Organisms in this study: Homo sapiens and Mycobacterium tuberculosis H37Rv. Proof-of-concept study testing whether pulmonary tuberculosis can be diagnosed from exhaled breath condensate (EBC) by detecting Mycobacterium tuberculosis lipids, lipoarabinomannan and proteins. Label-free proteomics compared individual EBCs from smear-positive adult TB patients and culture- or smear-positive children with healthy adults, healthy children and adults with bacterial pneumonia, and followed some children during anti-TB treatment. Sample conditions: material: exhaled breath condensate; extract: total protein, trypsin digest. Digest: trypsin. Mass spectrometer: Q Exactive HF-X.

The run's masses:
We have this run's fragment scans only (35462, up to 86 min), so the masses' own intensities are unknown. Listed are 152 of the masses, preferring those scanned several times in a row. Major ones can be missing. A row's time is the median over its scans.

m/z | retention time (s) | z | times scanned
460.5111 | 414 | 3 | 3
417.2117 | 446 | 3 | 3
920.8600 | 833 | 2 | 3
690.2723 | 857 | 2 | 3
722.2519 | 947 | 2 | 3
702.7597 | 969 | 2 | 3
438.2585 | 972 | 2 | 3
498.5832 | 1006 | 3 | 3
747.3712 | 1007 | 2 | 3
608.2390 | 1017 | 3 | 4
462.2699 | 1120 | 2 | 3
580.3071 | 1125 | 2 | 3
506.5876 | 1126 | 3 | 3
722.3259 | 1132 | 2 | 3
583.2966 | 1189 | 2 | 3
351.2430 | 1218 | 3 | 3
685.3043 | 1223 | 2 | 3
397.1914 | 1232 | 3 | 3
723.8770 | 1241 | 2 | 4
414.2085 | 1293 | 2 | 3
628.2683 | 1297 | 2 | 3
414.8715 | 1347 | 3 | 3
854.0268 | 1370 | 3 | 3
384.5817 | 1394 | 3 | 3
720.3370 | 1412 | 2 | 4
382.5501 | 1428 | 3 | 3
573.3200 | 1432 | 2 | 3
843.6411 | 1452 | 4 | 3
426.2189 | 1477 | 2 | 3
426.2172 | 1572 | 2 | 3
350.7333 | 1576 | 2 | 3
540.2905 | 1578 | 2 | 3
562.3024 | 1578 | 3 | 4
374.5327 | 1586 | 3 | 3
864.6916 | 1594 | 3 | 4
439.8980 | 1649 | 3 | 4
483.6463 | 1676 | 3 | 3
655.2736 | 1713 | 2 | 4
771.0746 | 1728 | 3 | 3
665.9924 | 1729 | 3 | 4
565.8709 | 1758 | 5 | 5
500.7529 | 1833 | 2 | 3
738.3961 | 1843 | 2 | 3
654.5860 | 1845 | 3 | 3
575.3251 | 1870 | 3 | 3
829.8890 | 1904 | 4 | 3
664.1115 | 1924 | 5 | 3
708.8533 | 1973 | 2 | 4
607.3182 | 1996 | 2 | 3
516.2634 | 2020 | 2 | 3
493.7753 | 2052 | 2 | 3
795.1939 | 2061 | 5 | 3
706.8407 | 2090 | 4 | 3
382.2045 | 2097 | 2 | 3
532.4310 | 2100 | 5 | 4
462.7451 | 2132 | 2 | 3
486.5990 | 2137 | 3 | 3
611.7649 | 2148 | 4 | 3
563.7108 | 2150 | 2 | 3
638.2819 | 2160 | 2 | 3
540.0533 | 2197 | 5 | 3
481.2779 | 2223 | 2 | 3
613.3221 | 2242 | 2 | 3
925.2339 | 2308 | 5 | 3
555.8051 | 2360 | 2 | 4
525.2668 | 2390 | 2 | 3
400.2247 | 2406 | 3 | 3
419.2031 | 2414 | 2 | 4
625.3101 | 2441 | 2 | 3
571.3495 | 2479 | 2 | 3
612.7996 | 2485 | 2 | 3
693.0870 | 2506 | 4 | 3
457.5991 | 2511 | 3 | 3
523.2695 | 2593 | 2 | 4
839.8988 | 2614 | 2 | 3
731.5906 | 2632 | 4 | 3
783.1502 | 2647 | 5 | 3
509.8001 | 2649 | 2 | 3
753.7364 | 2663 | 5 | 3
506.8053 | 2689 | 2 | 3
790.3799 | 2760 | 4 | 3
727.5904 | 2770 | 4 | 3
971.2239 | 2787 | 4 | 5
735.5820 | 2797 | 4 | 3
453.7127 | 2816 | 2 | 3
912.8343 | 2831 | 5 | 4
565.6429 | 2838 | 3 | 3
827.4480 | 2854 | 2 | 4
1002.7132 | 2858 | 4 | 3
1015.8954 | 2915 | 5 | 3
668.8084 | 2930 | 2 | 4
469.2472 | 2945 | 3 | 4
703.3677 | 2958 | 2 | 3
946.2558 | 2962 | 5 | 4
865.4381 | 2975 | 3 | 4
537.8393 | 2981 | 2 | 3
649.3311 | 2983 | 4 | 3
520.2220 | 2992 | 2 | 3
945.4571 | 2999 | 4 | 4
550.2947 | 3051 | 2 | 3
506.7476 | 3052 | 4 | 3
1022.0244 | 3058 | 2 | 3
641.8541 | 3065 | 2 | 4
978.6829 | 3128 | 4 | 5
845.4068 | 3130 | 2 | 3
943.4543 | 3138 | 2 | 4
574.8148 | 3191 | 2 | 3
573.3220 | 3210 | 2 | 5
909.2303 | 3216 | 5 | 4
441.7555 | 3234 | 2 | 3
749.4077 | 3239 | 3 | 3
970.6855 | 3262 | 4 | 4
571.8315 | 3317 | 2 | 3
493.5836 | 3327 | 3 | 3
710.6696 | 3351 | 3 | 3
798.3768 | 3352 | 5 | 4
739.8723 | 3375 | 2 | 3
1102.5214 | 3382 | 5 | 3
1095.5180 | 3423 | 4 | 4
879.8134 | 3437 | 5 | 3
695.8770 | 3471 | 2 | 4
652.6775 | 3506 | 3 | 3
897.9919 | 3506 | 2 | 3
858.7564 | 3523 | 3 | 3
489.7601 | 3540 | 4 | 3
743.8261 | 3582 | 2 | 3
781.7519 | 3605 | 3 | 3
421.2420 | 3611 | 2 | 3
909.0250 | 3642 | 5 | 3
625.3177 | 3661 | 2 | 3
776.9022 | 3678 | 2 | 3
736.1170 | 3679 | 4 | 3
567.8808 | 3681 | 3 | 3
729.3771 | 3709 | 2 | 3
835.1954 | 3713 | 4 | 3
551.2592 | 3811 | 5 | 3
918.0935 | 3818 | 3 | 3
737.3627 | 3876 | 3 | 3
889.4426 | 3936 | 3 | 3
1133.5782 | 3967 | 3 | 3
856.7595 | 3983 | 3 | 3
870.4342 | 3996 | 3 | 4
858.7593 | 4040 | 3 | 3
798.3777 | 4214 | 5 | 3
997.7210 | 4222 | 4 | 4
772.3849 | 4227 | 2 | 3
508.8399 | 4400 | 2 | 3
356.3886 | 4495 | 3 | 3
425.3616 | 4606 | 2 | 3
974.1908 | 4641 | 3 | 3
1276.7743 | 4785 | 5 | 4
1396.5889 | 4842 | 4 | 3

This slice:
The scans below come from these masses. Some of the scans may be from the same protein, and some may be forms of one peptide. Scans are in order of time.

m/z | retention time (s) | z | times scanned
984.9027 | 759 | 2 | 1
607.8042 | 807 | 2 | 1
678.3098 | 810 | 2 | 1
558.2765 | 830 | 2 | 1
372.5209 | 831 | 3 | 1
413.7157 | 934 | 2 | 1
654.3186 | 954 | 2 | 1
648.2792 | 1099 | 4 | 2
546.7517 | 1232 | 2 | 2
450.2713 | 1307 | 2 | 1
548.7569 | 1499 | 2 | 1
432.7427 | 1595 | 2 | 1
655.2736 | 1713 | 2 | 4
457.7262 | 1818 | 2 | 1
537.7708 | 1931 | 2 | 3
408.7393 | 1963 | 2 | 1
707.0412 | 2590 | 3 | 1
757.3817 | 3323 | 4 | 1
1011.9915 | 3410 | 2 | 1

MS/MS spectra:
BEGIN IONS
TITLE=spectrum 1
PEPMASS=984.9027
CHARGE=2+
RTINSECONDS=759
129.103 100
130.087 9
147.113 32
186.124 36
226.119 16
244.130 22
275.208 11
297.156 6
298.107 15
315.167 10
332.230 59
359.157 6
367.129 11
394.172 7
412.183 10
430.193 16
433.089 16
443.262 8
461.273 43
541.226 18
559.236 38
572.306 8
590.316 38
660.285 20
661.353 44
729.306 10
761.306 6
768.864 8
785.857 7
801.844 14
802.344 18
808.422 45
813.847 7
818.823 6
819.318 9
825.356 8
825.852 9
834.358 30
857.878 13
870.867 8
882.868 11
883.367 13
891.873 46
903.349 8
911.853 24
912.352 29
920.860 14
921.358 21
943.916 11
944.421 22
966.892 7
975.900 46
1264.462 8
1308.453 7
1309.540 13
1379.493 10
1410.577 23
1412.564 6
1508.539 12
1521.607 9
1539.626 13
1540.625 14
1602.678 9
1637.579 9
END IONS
Fragment matches: none made
Best match: unknown

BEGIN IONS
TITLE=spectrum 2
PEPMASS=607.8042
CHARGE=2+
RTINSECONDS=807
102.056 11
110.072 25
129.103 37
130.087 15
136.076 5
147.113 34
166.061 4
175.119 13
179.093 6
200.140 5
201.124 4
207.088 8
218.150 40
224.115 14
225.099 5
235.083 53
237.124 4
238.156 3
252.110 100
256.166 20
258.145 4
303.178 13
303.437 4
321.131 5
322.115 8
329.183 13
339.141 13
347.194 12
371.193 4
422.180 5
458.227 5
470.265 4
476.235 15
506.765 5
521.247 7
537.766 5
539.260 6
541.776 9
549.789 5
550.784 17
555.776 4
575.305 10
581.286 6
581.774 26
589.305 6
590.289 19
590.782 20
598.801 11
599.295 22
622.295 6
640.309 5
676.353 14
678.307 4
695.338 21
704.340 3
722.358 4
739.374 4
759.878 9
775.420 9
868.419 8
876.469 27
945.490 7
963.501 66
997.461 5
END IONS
Fragment matches: 147.113: y1 +K, 218.150: y2 +A, 347.194: y3 +E, 476.235: y4 +E, 575.305: y5 +V, 676.353: y6 +T, 775.420: y7 +V, 876.469: y8 +T, 963.501: y9 +S, 550.784: y10^2+ +H, 252.110: b2 +NH, 339.141: b3 +S, 539.260: b5 +TV, 640.309: b6 +T, 739.374: b7 +V, 868.419: b8 +E, 997.461: b9 +E, 129.103: y1-H2O, 130.087: y1-NH3, 200.140: y2-H2O, 201.124: y2-NH3, 329.183: y3-H2O, 458.227: y4-H2O, 945.490: y9-H2O, 541.776: y10-H2O^2+, 235.083: b2-NH3, 321.131: b3-H2O, 322.115: b3-NH3, 422.180: b4-H2O, 521.247: b5-H2O, 622.295: b6-H2O, 224.115: a2, 598.801: parent-H2O^2+, 599.295: parent-NH3^2+, 207.088: HS-H2O internal, 225.099: HS internal, 102.056: immonium E, 110.072: immonium H
Best match: NHSTVTVEEAK
Assignment confidence: 0.99
Protein: Tripartite motif-containing protein 29 (TRIM29, Q14134)

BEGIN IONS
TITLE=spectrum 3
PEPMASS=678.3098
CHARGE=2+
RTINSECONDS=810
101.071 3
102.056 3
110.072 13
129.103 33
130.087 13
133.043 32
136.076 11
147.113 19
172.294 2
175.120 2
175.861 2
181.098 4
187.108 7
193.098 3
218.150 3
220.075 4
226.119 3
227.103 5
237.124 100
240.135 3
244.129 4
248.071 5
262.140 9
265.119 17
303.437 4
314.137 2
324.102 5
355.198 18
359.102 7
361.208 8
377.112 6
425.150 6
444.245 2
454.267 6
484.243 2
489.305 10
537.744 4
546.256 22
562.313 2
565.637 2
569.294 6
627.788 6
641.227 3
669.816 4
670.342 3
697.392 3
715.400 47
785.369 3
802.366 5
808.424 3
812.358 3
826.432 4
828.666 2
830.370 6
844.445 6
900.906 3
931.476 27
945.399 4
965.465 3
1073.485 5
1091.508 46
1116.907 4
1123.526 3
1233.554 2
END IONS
Fragment matches: 147.113: y1 +K, 262.140: y2 +D, 361.208: y3 +V, 489.305: y4 +K, 715.400: y6 +PE, 844.445: y7 +E, 931.476: y8 +S, 1091.508: y9 +C[Carbamidomethyl], 546.256: y9^2+, 627.788: y10^2+ +Y, 265.119: b2 +TY, 425.150: b3 +C[Carbamidomethyl], 641.227: b5 +SE, 129.103: y1-H2O, 130.087: y1-NH3, 244.129: y2-H2O, 697.392: y6-H2O, 826.432: y7-H2O, 537.744: y9-NH3^2+, 237.124: a2, 220.075: C[Carbamidomethyl]S-CO internal, 227.103: EP internal, 248.071: C[Carbamidomethyl]S internal, 314.137: SEP internal, 324.102: YC[Carbamidomethyl] internal, 355.198: PEK internal, 359.102: C[Carbamidomethyl]SE-H2O internal, 377.112: C[Carbamidomethyl]SE internal, 454.267: PEKV internal, 484.243: EPEK internal, 569.294: PEKVD internal, 102.056: immonium E, 133.043: immonium C(cam), 136.076: immonium Y
Best match: TYC[Carbamidomethyl]SEPEKVDK
Assignment confidence: 0.99
Protein: Ceruloplasmin (CP, P00450)

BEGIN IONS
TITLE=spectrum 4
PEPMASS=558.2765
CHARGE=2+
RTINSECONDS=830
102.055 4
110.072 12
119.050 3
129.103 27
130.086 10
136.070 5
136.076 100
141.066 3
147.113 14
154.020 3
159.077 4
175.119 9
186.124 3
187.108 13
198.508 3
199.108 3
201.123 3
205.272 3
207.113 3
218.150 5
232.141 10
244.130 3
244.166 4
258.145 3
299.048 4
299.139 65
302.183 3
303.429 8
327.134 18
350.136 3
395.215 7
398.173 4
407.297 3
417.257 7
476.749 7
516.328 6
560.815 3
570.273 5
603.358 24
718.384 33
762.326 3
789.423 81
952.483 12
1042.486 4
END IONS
Fragment matches: 175.119: y1 +R, 232.141: y2 +G, 417.257: y3 +K[Carbamidomethyl], 516.328: y4 +V, 603.358: y5 +S, 302.183: y5^2+, 718.384: y6 +D, 789.423: y7 +A, 395.215: y7^2+, 952.483: y8 +Y, 476.749: y8^2+, 327.134: b2 +YY, 398.173: b3 +A, 299.139: a2, 187.108: SV internal, 350.136: YAD internal, 136.076: immonium Y
Best match: YYADSVK[Carbamidomethyl]GR
Assignment confidence: 0.90
Protein: Immunoglobulin alpha-2 heavy chain (P0DOX2) (or a close relative)

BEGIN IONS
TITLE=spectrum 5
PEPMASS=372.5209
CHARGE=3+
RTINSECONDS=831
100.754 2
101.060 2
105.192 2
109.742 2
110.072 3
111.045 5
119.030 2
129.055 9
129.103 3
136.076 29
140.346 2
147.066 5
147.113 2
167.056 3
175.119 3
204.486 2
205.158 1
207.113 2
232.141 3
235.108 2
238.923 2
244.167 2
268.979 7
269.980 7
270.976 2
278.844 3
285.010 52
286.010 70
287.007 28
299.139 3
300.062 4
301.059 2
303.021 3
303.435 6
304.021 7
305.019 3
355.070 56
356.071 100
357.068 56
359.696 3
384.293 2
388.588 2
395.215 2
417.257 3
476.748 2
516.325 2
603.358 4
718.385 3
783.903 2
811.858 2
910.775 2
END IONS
Fragment matches: 175.119: y1 +R, 232.141: y2 +G, 417.257: y3 +K[Carbamidomethyl], 516.325: y4 +V, 603.358: y5 +S, 718.385: y6 +D, 359.696: y6^2+, 395.215: y7^2+ +A, 476.748: y8^2+ +Y, 299.139: a2, 136.076: immonium Y
Best match: YYADSVK[Carbamidomethyl]GR
Assignment confidence: 0.40
Protein: Immunoglobulin alpha-2 heavy chain (P0DOX2) (or a close relative), if the peptide is right

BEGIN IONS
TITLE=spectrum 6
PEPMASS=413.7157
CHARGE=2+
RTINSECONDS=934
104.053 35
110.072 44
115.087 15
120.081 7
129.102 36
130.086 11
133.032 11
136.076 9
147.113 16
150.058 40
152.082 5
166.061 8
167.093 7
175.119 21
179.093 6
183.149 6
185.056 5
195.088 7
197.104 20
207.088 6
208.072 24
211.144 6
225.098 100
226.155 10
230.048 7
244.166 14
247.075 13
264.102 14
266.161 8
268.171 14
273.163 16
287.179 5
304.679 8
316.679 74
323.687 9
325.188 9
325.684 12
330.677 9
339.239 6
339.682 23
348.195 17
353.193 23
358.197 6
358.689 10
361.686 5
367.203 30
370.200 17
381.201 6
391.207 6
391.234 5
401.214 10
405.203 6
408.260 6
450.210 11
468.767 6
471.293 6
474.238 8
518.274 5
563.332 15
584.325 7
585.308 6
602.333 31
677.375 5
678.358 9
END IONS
Fragment matches: 150.058: y1 +M, 264.102: y2 +N, 474.238: y4 +PL, 602.333: y5 +K, 370.200: y6^2+ +H, 225.098: b2 +SH, 353.193: b3 +K, 563.332: b5 +PL, 677.375: b6 +N, 247.075: y2-NH3, 585.308: y5-NH3, 361.686: y6-NH3^2+, 207.088: b2-H2O, 273.163: b5-H2O^2+, 330.677: b6-NH3^2+, 197.104: a2, 405.203: parent-NH3^2+, 183.149: PL-CO internal, 211.144: PL internal, 226.155: KP internal, 266.161: HK internal, 325.188: PLN internal, 339.239: KPL internal, 104.053: immonium M, 110.072: immonium H
Best match: SHKPLNM
Assignment confidence: 0.95
Protein: Complement C4-B (C4B, P0C0L5) (or a close relative)

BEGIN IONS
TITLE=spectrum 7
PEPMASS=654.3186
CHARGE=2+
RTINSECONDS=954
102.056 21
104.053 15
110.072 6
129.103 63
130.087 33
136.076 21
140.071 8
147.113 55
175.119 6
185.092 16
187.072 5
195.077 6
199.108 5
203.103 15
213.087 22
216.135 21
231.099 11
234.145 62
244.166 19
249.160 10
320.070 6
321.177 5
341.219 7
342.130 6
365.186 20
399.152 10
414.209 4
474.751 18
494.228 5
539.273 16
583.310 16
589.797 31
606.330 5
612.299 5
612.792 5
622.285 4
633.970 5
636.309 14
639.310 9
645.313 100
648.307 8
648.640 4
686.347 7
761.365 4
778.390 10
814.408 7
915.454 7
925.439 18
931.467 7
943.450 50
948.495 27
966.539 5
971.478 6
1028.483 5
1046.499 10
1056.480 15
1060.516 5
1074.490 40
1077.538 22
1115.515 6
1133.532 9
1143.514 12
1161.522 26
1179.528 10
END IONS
Fragment matches: 147.113: y1 +K, 234.145: y2 +S, 365.186: y3 +M, 494.228: y4 +E, 622.285: y5 +Q, 778.390: y6 +R, 948.495: y8 +GL, 474.751: y8^2+, 1077.538: y9 +E, 539.273: y9^2+, 589.797: y10^2+ +T, 231.099: b2 +ET, 686.347: b6, 814.408: b7 +Q, 943.450: b8 +E, 1074.490: b9 +M, 1161.522: b10 +S, 129.103: y1-H2O, 130.087: y1-NH3, 216.135: y2-H2O, 761.365: y6-NH3, 931.467: y8-NH3, 1060.516: y9-NH3, 213.087: b2-H2O, 342.130: b3-H2O, 399.152: b4-H2O, 925.439: b8-H2O, 1056.480: b9-H2O, 1143.514: b10-H2O, 102.056: a1, 203.103: a2, 915.454: a8, 1046.499: a9, 1133.532: a10, 645.313: parent-H2O^2+, 187.072: EG internal, 414.209: RQE internal, 104.053: immonium M
Best match: ETEGLRQEMSK
Assignment confidence: 0.99
Protein: Apolipoprotein A-I (APOA1, P02647)

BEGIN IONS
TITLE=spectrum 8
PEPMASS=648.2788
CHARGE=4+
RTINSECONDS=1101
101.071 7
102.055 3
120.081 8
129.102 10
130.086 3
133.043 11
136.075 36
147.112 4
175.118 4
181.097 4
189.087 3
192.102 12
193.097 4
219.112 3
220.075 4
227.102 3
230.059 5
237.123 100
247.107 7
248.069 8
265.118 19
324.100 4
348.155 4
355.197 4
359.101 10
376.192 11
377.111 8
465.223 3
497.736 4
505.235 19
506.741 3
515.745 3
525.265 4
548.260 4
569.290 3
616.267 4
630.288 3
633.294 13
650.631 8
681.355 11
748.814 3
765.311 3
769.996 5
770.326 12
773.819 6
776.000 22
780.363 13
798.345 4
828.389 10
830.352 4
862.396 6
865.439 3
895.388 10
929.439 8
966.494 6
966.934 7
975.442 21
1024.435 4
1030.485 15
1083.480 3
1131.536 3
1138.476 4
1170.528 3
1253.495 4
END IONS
Fragment matches: 175.118: y1 +R, 376.192: y3 +SN, 505.235: y4 +E, 633.294: y5 +Q, 780.363: y6 +F, 895.388: y7 +D, 1024.435: y8 +E, 1138.476: y9 +N, 1253.495: y10 +D, 748.814: y12^2+ +DK, 798.345: y13^2+ +V, 862.396: y14^2+ +K, 975.442: y16^2+ +PE, 650.631: y16^3+, 1083.480: y18^2+ +SE, 776.000: y19^3+ +C[Carbamidomethyl], 830.352: y20^3+ +Y, 265.118: b2 +TY, 616.267: y5-NH3, 966.934: y16-NH3^2+, 247.107: b2-H2O, 237.123: a2, 220.075: C[Carbamidomethyl]S-CO internal, 227.102: EP internal, 230.059: C[Carbamidomethyl]S-H2O internal, 248.069: C[Carbamidomethyl]S internal, 324.100: YC[Carbamidomethyl] internal, 355.197: PEK internal, 359.101: C[Carbamidomethyl]SE-H2O internal, 377.111: C[Carbamidomethyl]SE internal, 569.290: PEKVD internal, 101.071: immonium Q, 102.055: immonium E, 120.081: immonium F, 133.043: immonium C(cam), 136.075: immonium Y
Best match: TYC[Carbamidomethyl]SEPEKVDKDNEDFQESNR
Assignment confidence: 0.99
Protein: Ceruloplasmin (CP, P00450)
Probably co-isolated: YTTTM[Oxidation]GVNTYK, charge 2, m/z 647.80; its peaks: 147.112: y1, 525.265: y4, 681.355: y6, 828.389: y7, 929.439: y8, 1030.485: y9, 1131.536: y10

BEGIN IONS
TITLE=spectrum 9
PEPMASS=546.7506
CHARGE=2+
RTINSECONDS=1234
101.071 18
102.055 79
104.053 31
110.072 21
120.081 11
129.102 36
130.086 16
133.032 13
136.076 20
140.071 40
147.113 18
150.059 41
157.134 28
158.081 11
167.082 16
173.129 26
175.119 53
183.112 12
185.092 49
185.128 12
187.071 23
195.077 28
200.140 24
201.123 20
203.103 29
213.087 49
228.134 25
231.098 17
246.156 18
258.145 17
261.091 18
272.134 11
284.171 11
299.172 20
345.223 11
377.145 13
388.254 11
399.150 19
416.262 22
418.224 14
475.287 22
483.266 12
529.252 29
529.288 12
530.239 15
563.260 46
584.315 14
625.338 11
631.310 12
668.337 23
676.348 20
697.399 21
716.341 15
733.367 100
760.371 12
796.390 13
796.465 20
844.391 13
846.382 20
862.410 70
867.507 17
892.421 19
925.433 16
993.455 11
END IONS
Relative to scan 7, this peptide measures about 215.14 Da lighter. Shared peaks include that scan's b2. Shifted by that mass: scan 7's y6 to 563.260 (y4 here), y8 to 733.367 (y6 here), y9 to 862.410 (y7 here).
Fragment matches: 150.059: y1 +M, 563.260: y4 +RQE, 676.348: y5 +L, 733.367: y6 +G, 862.410: y7 +E, 231.098: b2 +ET, 530.239: b5 +EGL, 261.091: y2-H2O, 716.341: y6-NH3, 844.391: y7-H2O, 213.087: b2-H2O, 399.150: b4-H2O, 668.337: b6-H2O, 796.390: b7-H2O, 925.433: b8-H2O, 102.055: a1, 203.103: a2, 187.071: EG internal, 101.071: immonium Q, 104.053: immonium M
Best match: ETEGLRQEM
Assignment confidence: 0.99
Protein: Apolipoprotein A-I (APOA1, P02647)

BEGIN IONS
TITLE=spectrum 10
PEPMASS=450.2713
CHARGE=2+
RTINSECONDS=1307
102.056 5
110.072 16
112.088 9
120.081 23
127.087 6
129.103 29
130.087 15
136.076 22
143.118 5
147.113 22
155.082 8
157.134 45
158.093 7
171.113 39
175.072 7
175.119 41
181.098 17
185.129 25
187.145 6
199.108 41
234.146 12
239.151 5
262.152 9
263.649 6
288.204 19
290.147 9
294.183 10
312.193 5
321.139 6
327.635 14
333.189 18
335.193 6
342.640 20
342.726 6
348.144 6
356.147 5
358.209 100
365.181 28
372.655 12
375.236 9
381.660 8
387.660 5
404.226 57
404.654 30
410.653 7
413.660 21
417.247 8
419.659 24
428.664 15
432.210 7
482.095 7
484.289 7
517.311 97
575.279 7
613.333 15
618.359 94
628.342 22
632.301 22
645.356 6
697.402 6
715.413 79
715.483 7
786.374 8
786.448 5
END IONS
Fragment matches: 175.119: y1 +R, 262.152: y2 +S, 333.189: y3 +A, 404.226: y4 +A, 517.311: y5 +L, 618.359: y6 +T, 715.413: y7 +P, 358.209: y7^2+, 786.448: y8 +A, 185.129: b2 +LA, 158.093: y1-NH3, 697.402: y7-H2O, 157.134: a2, 171.113: PT-CO internal, 181.098: PT-H2O internal, 199.108: PT internal, 294.183: PTL-H2O internal, 312.193: PTL internal, 112.088: immonium R-NH3
Best match: LAPTLAASR
Assignment confidence: 0.99
Protein: Complement C4-B (C4B, P0C0L5) (or a close relative)

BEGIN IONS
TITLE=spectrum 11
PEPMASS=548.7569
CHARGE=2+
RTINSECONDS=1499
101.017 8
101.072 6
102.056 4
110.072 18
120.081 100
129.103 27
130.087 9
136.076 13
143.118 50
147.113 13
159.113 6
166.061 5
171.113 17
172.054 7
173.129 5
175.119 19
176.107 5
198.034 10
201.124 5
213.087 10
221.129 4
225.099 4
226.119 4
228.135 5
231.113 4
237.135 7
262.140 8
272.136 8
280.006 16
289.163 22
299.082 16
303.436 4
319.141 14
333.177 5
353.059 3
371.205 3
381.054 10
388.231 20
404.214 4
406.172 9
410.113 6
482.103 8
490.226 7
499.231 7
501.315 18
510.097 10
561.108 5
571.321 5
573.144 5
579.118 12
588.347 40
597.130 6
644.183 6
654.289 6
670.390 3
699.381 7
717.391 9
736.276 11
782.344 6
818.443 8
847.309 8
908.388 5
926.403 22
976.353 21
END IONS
Fragment matches: 319.141: y2 +HY, 406.172: y3 +S, 654.289: y5 +TF, 782.344: y7 +GA, 926.403: y9 +GS, 171.113: b2 +AV, 228.135: b3 +G, 908.388: y9-H2O, 143.118: a2, 110.072: immonium H, 120.081: immonium F, 136.076: immonium Y
Best match: AVGSGATFSHY
Assignment confidence: 0.85
Protein: Complement C4-B (C4B, P0C0L5) (or a close relative)

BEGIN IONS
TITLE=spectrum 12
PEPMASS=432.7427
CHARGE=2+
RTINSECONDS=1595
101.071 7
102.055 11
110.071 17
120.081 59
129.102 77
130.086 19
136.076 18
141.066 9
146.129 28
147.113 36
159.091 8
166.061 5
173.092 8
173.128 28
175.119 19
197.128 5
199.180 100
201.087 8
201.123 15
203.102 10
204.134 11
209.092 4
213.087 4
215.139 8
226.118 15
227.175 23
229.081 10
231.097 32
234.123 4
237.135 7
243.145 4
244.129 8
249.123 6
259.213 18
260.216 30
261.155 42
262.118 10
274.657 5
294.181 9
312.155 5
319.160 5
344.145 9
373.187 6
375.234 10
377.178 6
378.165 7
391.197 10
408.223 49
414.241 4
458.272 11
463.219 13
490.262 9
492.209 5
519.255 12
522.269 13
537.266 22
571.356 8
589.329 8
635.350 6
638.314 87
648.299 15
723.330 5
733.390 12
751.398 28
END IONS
Fragment matches: 147.113: y1 +K, 261.155: y2 +N, 408.223: y3 +F, 537.266: y4 +E, 638.314: y5 +T, 751.398: y6 +L, 227.175: b2 +LL, 129.102: y1-H2O, 130.086: y1-NH3, 243.145: y2-H2O, 244.129: y2-NH3, 391.197: y3-NH3, 519.255: y4-H2O, 733.390: y6-H2O, 199.180: a2, 197.128: LT-H2O internal, 203.102: TE-CO internal, 213.087: TE-H2O internal, 215.139: LT internal, 231.097: TE internal, 234.123: FN-CO internal, 262.118: FN internal, 378.165: TEF internal, 492.209: TEFN internal, 102.055: immonium E, 120.081: immonium F
Best match: LLTEFNK
Assignment confidence: 0.90
Protein: Serpin B3 (SERPINB3, P29508) (or a close relative)

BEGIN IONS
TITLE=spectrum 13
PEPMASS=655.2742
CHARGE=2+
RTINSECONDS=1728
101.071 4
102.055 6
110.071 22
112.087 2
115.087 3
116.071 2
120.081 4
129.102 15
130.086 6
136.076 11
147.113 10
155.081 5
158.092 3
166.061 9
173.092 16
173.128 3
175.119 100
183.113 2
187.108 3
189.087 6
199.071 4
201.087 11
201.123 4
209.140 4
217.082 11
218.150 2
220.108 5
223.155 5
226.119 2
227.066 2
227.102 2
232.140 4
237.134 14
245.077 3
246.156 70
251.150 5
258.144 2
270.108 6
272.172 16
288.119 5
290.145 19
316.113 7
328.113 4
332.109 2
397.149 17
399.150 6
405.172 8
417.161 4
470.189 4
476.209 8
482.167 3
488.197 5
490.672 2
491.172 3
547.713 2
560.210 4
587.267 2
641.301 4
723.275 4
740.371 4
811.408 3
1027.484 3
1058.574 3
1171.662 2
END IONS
Fragment matches: 175.119: y1 +R, 246.156: y2 +A, 397.149: y3 +C[Trioxidation], 560.210: y4 +Y, 723.275: y5 +Y, 201.087: b2 +AE, 316.113: b3 +D, 417.161: b4 +T, 488.197: b5 +A, 587.267: b6 +V, 158.092: y1-NH3, 399.150: b4-H2O, 470.189: b5-H2O, 173.092: a2, 288.119: a3, 189.087: DT-CO internal, 199.071: DT-H2O internal, 217.082: DT internal, 227.066: ED-H2O internal, 245.077: ED internal, 102.055: immonium E, 112.087: immonium R-NH3, 136.076: immonium Y
Best match: AEDTAVYYC[Trioxidation]AR
Assignment confidence: 0.90
Protein: Immunoglobulin alpha-2 heavy chain (P0DOX2) (or a close relative)

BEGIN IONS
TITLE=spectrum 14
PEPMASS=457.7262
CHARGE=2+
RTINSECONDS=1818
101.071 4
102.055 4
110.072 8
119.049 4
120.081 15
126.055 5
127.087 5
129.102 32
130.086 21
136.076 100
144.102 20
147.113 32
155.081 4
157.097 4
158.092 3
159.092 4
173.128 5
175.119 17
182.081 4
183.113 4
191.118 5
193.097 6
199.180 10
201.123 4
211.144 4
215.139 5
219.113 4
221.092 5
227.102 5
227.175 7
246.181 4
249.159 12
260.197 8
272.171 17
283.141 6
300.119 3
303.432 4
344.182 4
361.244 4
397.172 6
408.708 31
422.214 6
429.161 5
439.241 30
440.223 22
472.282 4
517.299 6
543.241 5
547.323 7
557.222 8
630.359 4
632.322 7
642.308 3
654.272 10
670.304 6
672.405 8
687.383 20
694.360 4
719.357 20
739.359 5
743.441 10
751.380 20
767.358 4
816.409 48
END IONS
Fragment matches: 147.113: y1 +K, 260.197: y2 +I, 361.244: y3 +T, 547.323: y4 +W, 694.360: y5 +M[Oxidation], 751.380: y6 +G, 221.092: b2 +YG, 129.102: y1-H2O, 130.086: y1-NH3, 630.359: y5-CH4SO, 687.383: y6-CH4SO, 193.097: a2, 136.076: immonium Y, 159.092: immonium W
Best match: YGM[Oxidation]WTIK
Assignment confidence: 0.99
Protein: Complement C5 (C5, P01031)

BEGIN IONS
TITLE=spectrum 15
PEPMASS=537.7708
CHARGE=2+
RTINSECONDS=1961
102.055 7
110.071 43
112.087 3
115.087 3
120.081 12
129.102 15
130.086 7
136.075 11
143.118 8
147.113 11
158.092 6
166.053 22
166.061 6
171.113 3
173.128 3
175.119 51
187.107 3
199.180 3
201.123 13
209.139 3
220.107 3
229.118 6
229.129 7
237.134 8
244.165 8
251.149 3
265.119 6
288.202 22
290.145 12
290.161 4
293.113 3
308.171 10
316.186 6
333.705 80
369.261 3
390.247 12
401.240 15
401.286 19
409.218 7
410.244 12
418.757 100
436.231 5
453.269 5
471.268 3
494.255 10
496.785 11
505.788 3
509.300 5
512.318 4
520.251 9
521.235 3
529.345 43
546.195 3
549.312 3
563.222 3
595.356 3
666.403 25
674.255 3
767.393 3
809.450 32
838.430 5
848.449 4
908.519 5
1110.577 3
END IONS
Fragment matches: 175.119: y1 +R, 288.202: y2 +L, 401.286: y3 +L, 529.345: y4 +Q, 666.403: y5 +H, 333.705: y5^2+, 390.247: y6^2+ +L, 418.757: y7^2+ +G, 494.255: y8^2+ +C[Trioxidation], 546.195: b5, 674.255: b6 +Q, 158.092: y1-NH3, 512.318: y4-NH3, 410.244: y7-NH3^2+, 143.118: GL-CO internal, 171.113: GL internal, 251.149: LH internal, 308.171: GLH internal, 436.231: GLHQ internal, 110.071: immonium H, 112.087: immonium R-NH3
Best match: SC[Trioxidation]GLHQLLR
Assignment confidence: 0.90
Protein: Complement C4-B (C4B, P0C0L5) (or a close relative)

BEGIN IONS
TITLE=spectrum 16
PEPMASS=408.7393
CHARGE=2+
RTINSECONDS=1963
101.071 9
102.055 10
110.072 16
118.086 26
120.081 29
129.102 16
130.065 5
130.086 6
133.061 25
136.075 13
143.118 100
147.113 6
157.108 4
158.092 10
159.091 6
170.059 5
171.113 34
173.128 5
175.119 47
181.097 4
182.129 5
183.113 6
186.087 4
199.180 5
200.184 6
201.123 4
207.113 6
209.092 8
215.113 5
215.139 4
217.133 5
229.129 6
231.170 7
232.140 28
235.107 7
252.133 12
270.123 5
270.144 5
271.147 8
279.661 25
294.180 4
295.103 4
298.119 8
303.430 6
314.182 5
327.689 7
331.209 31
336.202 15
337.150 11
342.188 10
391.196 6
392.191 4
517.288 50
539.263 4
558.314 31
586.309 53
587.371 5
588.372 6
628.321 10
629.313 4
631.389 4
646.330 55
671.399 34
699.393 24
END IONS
Fragment matches: 118.086: y1 +V, 231.170: y2 +L, 631.389: y5 +RML, 186.087: b2 +QG, 342.188: b3 +R, 586.309: b5 +ML, 699.393: b6 +L, 336.202: y6-NH3^2+, 101.071: a1, 158.092: a2, 558.314: a5, 671.399: a6
Best match: QGRMLLV
Assignment confidence: 0.80
Protein: Centrosome-associated protein 350 (CEP350, Q5VT06), if the peptide is right

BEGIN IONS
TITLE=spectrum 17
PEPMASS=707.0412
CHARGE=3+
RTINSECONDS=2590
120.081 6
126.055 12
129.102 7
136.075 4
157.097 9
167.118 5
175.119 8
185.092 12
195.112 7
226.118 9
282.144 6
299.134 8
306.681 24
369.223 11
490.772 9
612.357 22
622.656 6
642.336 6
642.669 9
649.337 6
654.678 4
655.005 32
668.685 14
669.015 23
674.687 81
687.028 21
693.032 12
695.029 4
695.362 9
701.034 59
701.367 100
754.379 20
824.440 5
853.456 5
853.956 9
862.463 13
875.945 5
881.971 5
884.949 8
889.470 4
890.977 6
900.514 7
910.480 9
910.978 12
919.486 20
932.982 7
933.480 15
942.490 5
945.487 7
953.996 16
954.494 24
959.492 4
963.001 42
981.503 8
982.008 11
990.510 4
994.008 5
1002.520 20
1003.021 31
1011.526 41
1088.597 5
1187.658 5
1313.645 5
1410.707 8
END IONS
Fragment matches: 175.119: y1 +R, 369.223: y3 +PP, 612.357: y5 +SR, 306.681: y5^2+, 824.440: y7 +PD, 490.772: y8^2+ +R, 862.463: y15^2+, 890.977: y16^2+ +G, 919.486: y17^2+ +G, 963.001: y18^2+ +S, 642.336: y18^3+, 1011.526: y19^2+ +P, 674.687: y19^3+, 195.112: b2 +PP, 282.144: b3 +S, 754.379: b15^2+, 875.945: b17^2+ +SR, 853.456: y15-H2O^2+, 853.956: y15-NH3^2+, 881.971: y16-H2O^2+, 910.480: y17-H2O^2+, 910.978: y17-NH3^2+, 953.996: y18-H2O^2+, 954.494: y18-NH3^2+, 1002.520: y19-H2O^2+, 1003.021: y19-NH3^2+, 167.118: a2, 701.034: parent-H2O^3+, 701.367: parent-NH3^3+, 157.097: PS-CO internal, 185.092: PS internal, 299.134: PSGG internal, 120.081: immonium F, 642.669: y18^3+ 13C
Best match: PPSGGPGFLSIERPDSRPPR
Assignment confidence: 0.99
Protein: Complement C4-B (C4B, P0C0L5) (or a close relative)

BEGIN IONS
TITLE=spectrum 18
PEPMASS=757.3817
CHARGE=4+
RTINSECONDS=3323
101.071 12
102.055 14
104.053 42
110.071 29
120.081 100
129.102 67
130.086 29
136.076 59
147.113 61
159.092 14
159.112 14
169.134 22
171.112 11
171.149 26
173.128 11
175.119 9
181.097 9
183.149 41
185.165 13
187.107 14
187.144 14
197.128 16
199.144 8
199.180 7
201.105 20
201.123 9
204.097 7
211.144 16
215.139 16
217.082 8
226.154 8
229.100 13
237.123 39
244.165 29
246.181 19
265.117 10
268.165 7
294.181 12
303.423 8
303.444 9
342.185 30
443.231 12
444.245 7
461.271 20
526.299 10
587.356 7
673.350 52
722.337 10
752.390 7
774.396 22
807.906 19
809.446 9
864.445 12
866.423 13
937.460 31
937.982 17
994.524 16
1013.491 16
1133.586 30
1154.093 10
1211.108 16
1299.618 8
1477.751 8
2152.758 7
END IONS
Fragment matches: 147.113: y1 +K, 246.181: y2 +V, 461.271: y4 +QS, 673.350: y6 +PD, 774.396: y7 +T, 937.460: y8 +Y, 1133.586: y10 +PV, 1477.751: y13 +TDK, 807.906: y14^2+ +H, 864.445: y15^2+ +I, 937.982: y16^2+ +F, 994.524: y17^2+ +L, 1211.108: y21^2+, 229.100: b2 +MP, 342.185: b3 +I, 443.231: b4 +T, 1299.618: b11, 129.102: y1-H2O, 130.086: y1-NH3, 444.245: y4-NH3, 201.105: a2, 159.112: SV-CO internal, 169.134: PV-CO internal, 183.149: PI-CO internal, 187.107: SV internal, 187.144: IT-CO internal, 197.128: PV internal, 211.144: PI internal, 215.139: IT internal, 217.082: TD internal, 226.154: KP internal, 237.123: TY-CO internal, 265.117: TY internal, 101.071: immonium Q, 104.053: immonium M, 110.071: immonium H, 120.081: immonium F, 136.076: immonium Y
Best match: MPITYDNGFLFIHTDKPVYTPDQSVK
Assignment confidence: 0.99
Protein: Complement C5 (C5, P01031)

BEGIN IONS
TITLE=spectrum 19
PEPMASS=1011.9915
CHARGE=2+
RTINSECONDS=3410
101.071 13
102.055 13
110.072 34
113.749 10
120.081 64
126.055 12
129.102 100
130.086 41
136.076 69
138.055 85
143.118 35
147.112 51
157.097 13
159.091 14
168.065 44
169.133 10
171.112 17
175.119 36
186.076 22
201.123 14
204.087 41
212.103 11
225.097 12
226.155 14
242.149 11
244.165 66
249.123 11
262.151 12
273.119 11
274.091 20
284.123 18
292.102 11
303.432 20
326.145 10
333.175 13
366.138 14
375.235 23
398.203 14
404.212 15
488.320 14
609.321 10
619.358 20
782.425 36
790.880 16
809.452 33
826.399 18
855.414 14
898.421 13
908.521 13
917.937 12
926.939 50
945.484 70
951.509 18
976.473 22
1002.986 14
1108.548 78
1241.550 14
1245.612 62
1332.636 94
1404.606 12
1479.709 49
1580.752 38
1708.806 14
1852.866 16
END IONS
Against scan 11, this peptide measures about 926.47 Da heavier. Recurring here: that scan's b2. Shifted by that mass: scan 11's y2 to 1245.612 (y9 here), y3 to 1332.636 (y10 here), y5 to 1580.752 (y12 here), y7 to 1708.806 (y14 here), y9 to 1852.866 (y16 here).
Fragment matches: 175.119: y1 +R, 262.151: y2 +S, 375.235: y3 +L, 488.320: y4 +I, 619.358: y5 +M, 782.425: y6 +Y, 945.484: y7 +Y, 1108.548: y8 +Y, 1245.612: y9 +H, 1332.636: y10 +S, 1479.709: y11 +F, 1580.752: y12 +T, 790.880: y12^2+, 826.399: y13^2+ +A, 1708.806: y14 +G, 898.421: y15^2+ +S, 1852.866: y16 +G, 926.939: y16^2+, 976.473: y17^2+ +V, 171.112: b2 +AV, 1241.550: b12, 1404.606: b13 +Y, 917.937: y16-H2O^2+, 143.118: a2, 1002.986: parent-H2O^2+, 129.102: VG-CO internal, 157.097: VG internal, 201.123: LS internal, 225.097: SH internal, 249.123: TF internal, 273.119: GSGA internal, 110.072: immonium H, 120.081: immonium F, 136.076: immonium Y
Best match: AVGSGATFSHYYYMILSR
Assignment confidence: 0.99
Protein: Complement C4-B (C4B, P0C0L5) (or a close relative)

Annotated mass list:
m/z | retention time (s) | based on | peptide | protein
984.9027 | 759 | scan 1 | not assigned | -
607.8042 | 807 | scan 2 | NHSTVTVEEAK | TRIM29
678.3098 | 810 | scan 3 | TYC[Carbamidomethyl]SEPEKVDK | CP
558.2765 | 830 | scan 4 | YYADSVK[Carbamidomethyl]GR | Immunoglobulin alpha-2 heavy chain (P0DOX2) (or a close relative)
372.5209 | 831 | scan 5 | YYADSVK[Carbamidomethyl]GR (only a guess) | Immunoglobulin alpha-2 heavy chain (P0DOX2) (or a close relative), if the peptide is right
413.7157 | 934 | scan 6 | SHKPLNM | C4B (or a close relative)
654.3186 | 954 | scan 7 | ETEGLRQEMSK | APOA1
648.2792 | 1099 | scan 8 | TYC[Carbamidomethyl]SEPEKVDKDNEDFQESNR | CP
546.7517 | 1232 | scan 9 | ETEGLRQEM | APOA1
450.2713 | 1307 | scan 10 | LAPTLAASR | C4B (or a close relative)
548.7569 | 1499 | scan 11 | AVGSGATFSHY | C4B (or a close relative)
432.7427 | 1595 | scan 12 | LLTEFNK | SERPINB3 (or a close relative)
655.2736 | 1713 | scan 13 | AEDTAVYYC[Trioxidation]AR | Immunoglobulin alpha-2 heavy chain (P0DOX2) (or a close relative)
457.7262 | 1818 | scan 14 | YGM[Oxidation]WTIK | C5
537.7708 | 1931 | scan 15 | SC[Trioxidation]GLHQLLR | C4B (or a close relative)
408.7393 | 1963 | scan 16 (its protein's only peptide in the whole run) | QGRMLLV (uncertain) | CEP350, if the peptide is right (rests on one peptide)
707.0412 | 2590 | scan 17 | PPSGGPGFLSIERPDSRPPR | C4B (or a close relative)
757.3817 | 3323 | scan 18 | MPITYDNGFLFIHTDKPVYTPDQSVK | C5
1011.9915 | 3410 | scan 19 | AVGSGATFSHYYYMILSR | C4B (or a close relative)

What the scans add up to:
- Scans 3 and 8: 2 peptides of Ceruloplasmin (CP, P00450). These scans cover residues 238-258 of its 1065 residues.
- Scans 4 and 13: 2 peptides of Immunoglobulin alpha-2 heavy chain (P0DOX2). These scans cover residues 58-66 and 87-97 of its 455 residues. Each could also come from a close relative. Scan 5 may belong here too.
- Scans 6, 10, 11, 15, 17 and 19: 6 peptides of Complement C4-B (C4B, P0C0L5). These scans cover residues 96-104, 465-484, 495-512, 615-621 and 1018-1026 of its 1744 residues. Each could also come from a close relative.
- Scans 7 and 9: 2 peptides of Apolipoprotein A-I (APOA1, P02647). These scans cover residues 102-112 of its 267 residues.
- Scans 14 and 18: 2 peptides of Complement C5 (C5, P01031). These scans cover residues 117-142 and 196-202 of its 1676 residues.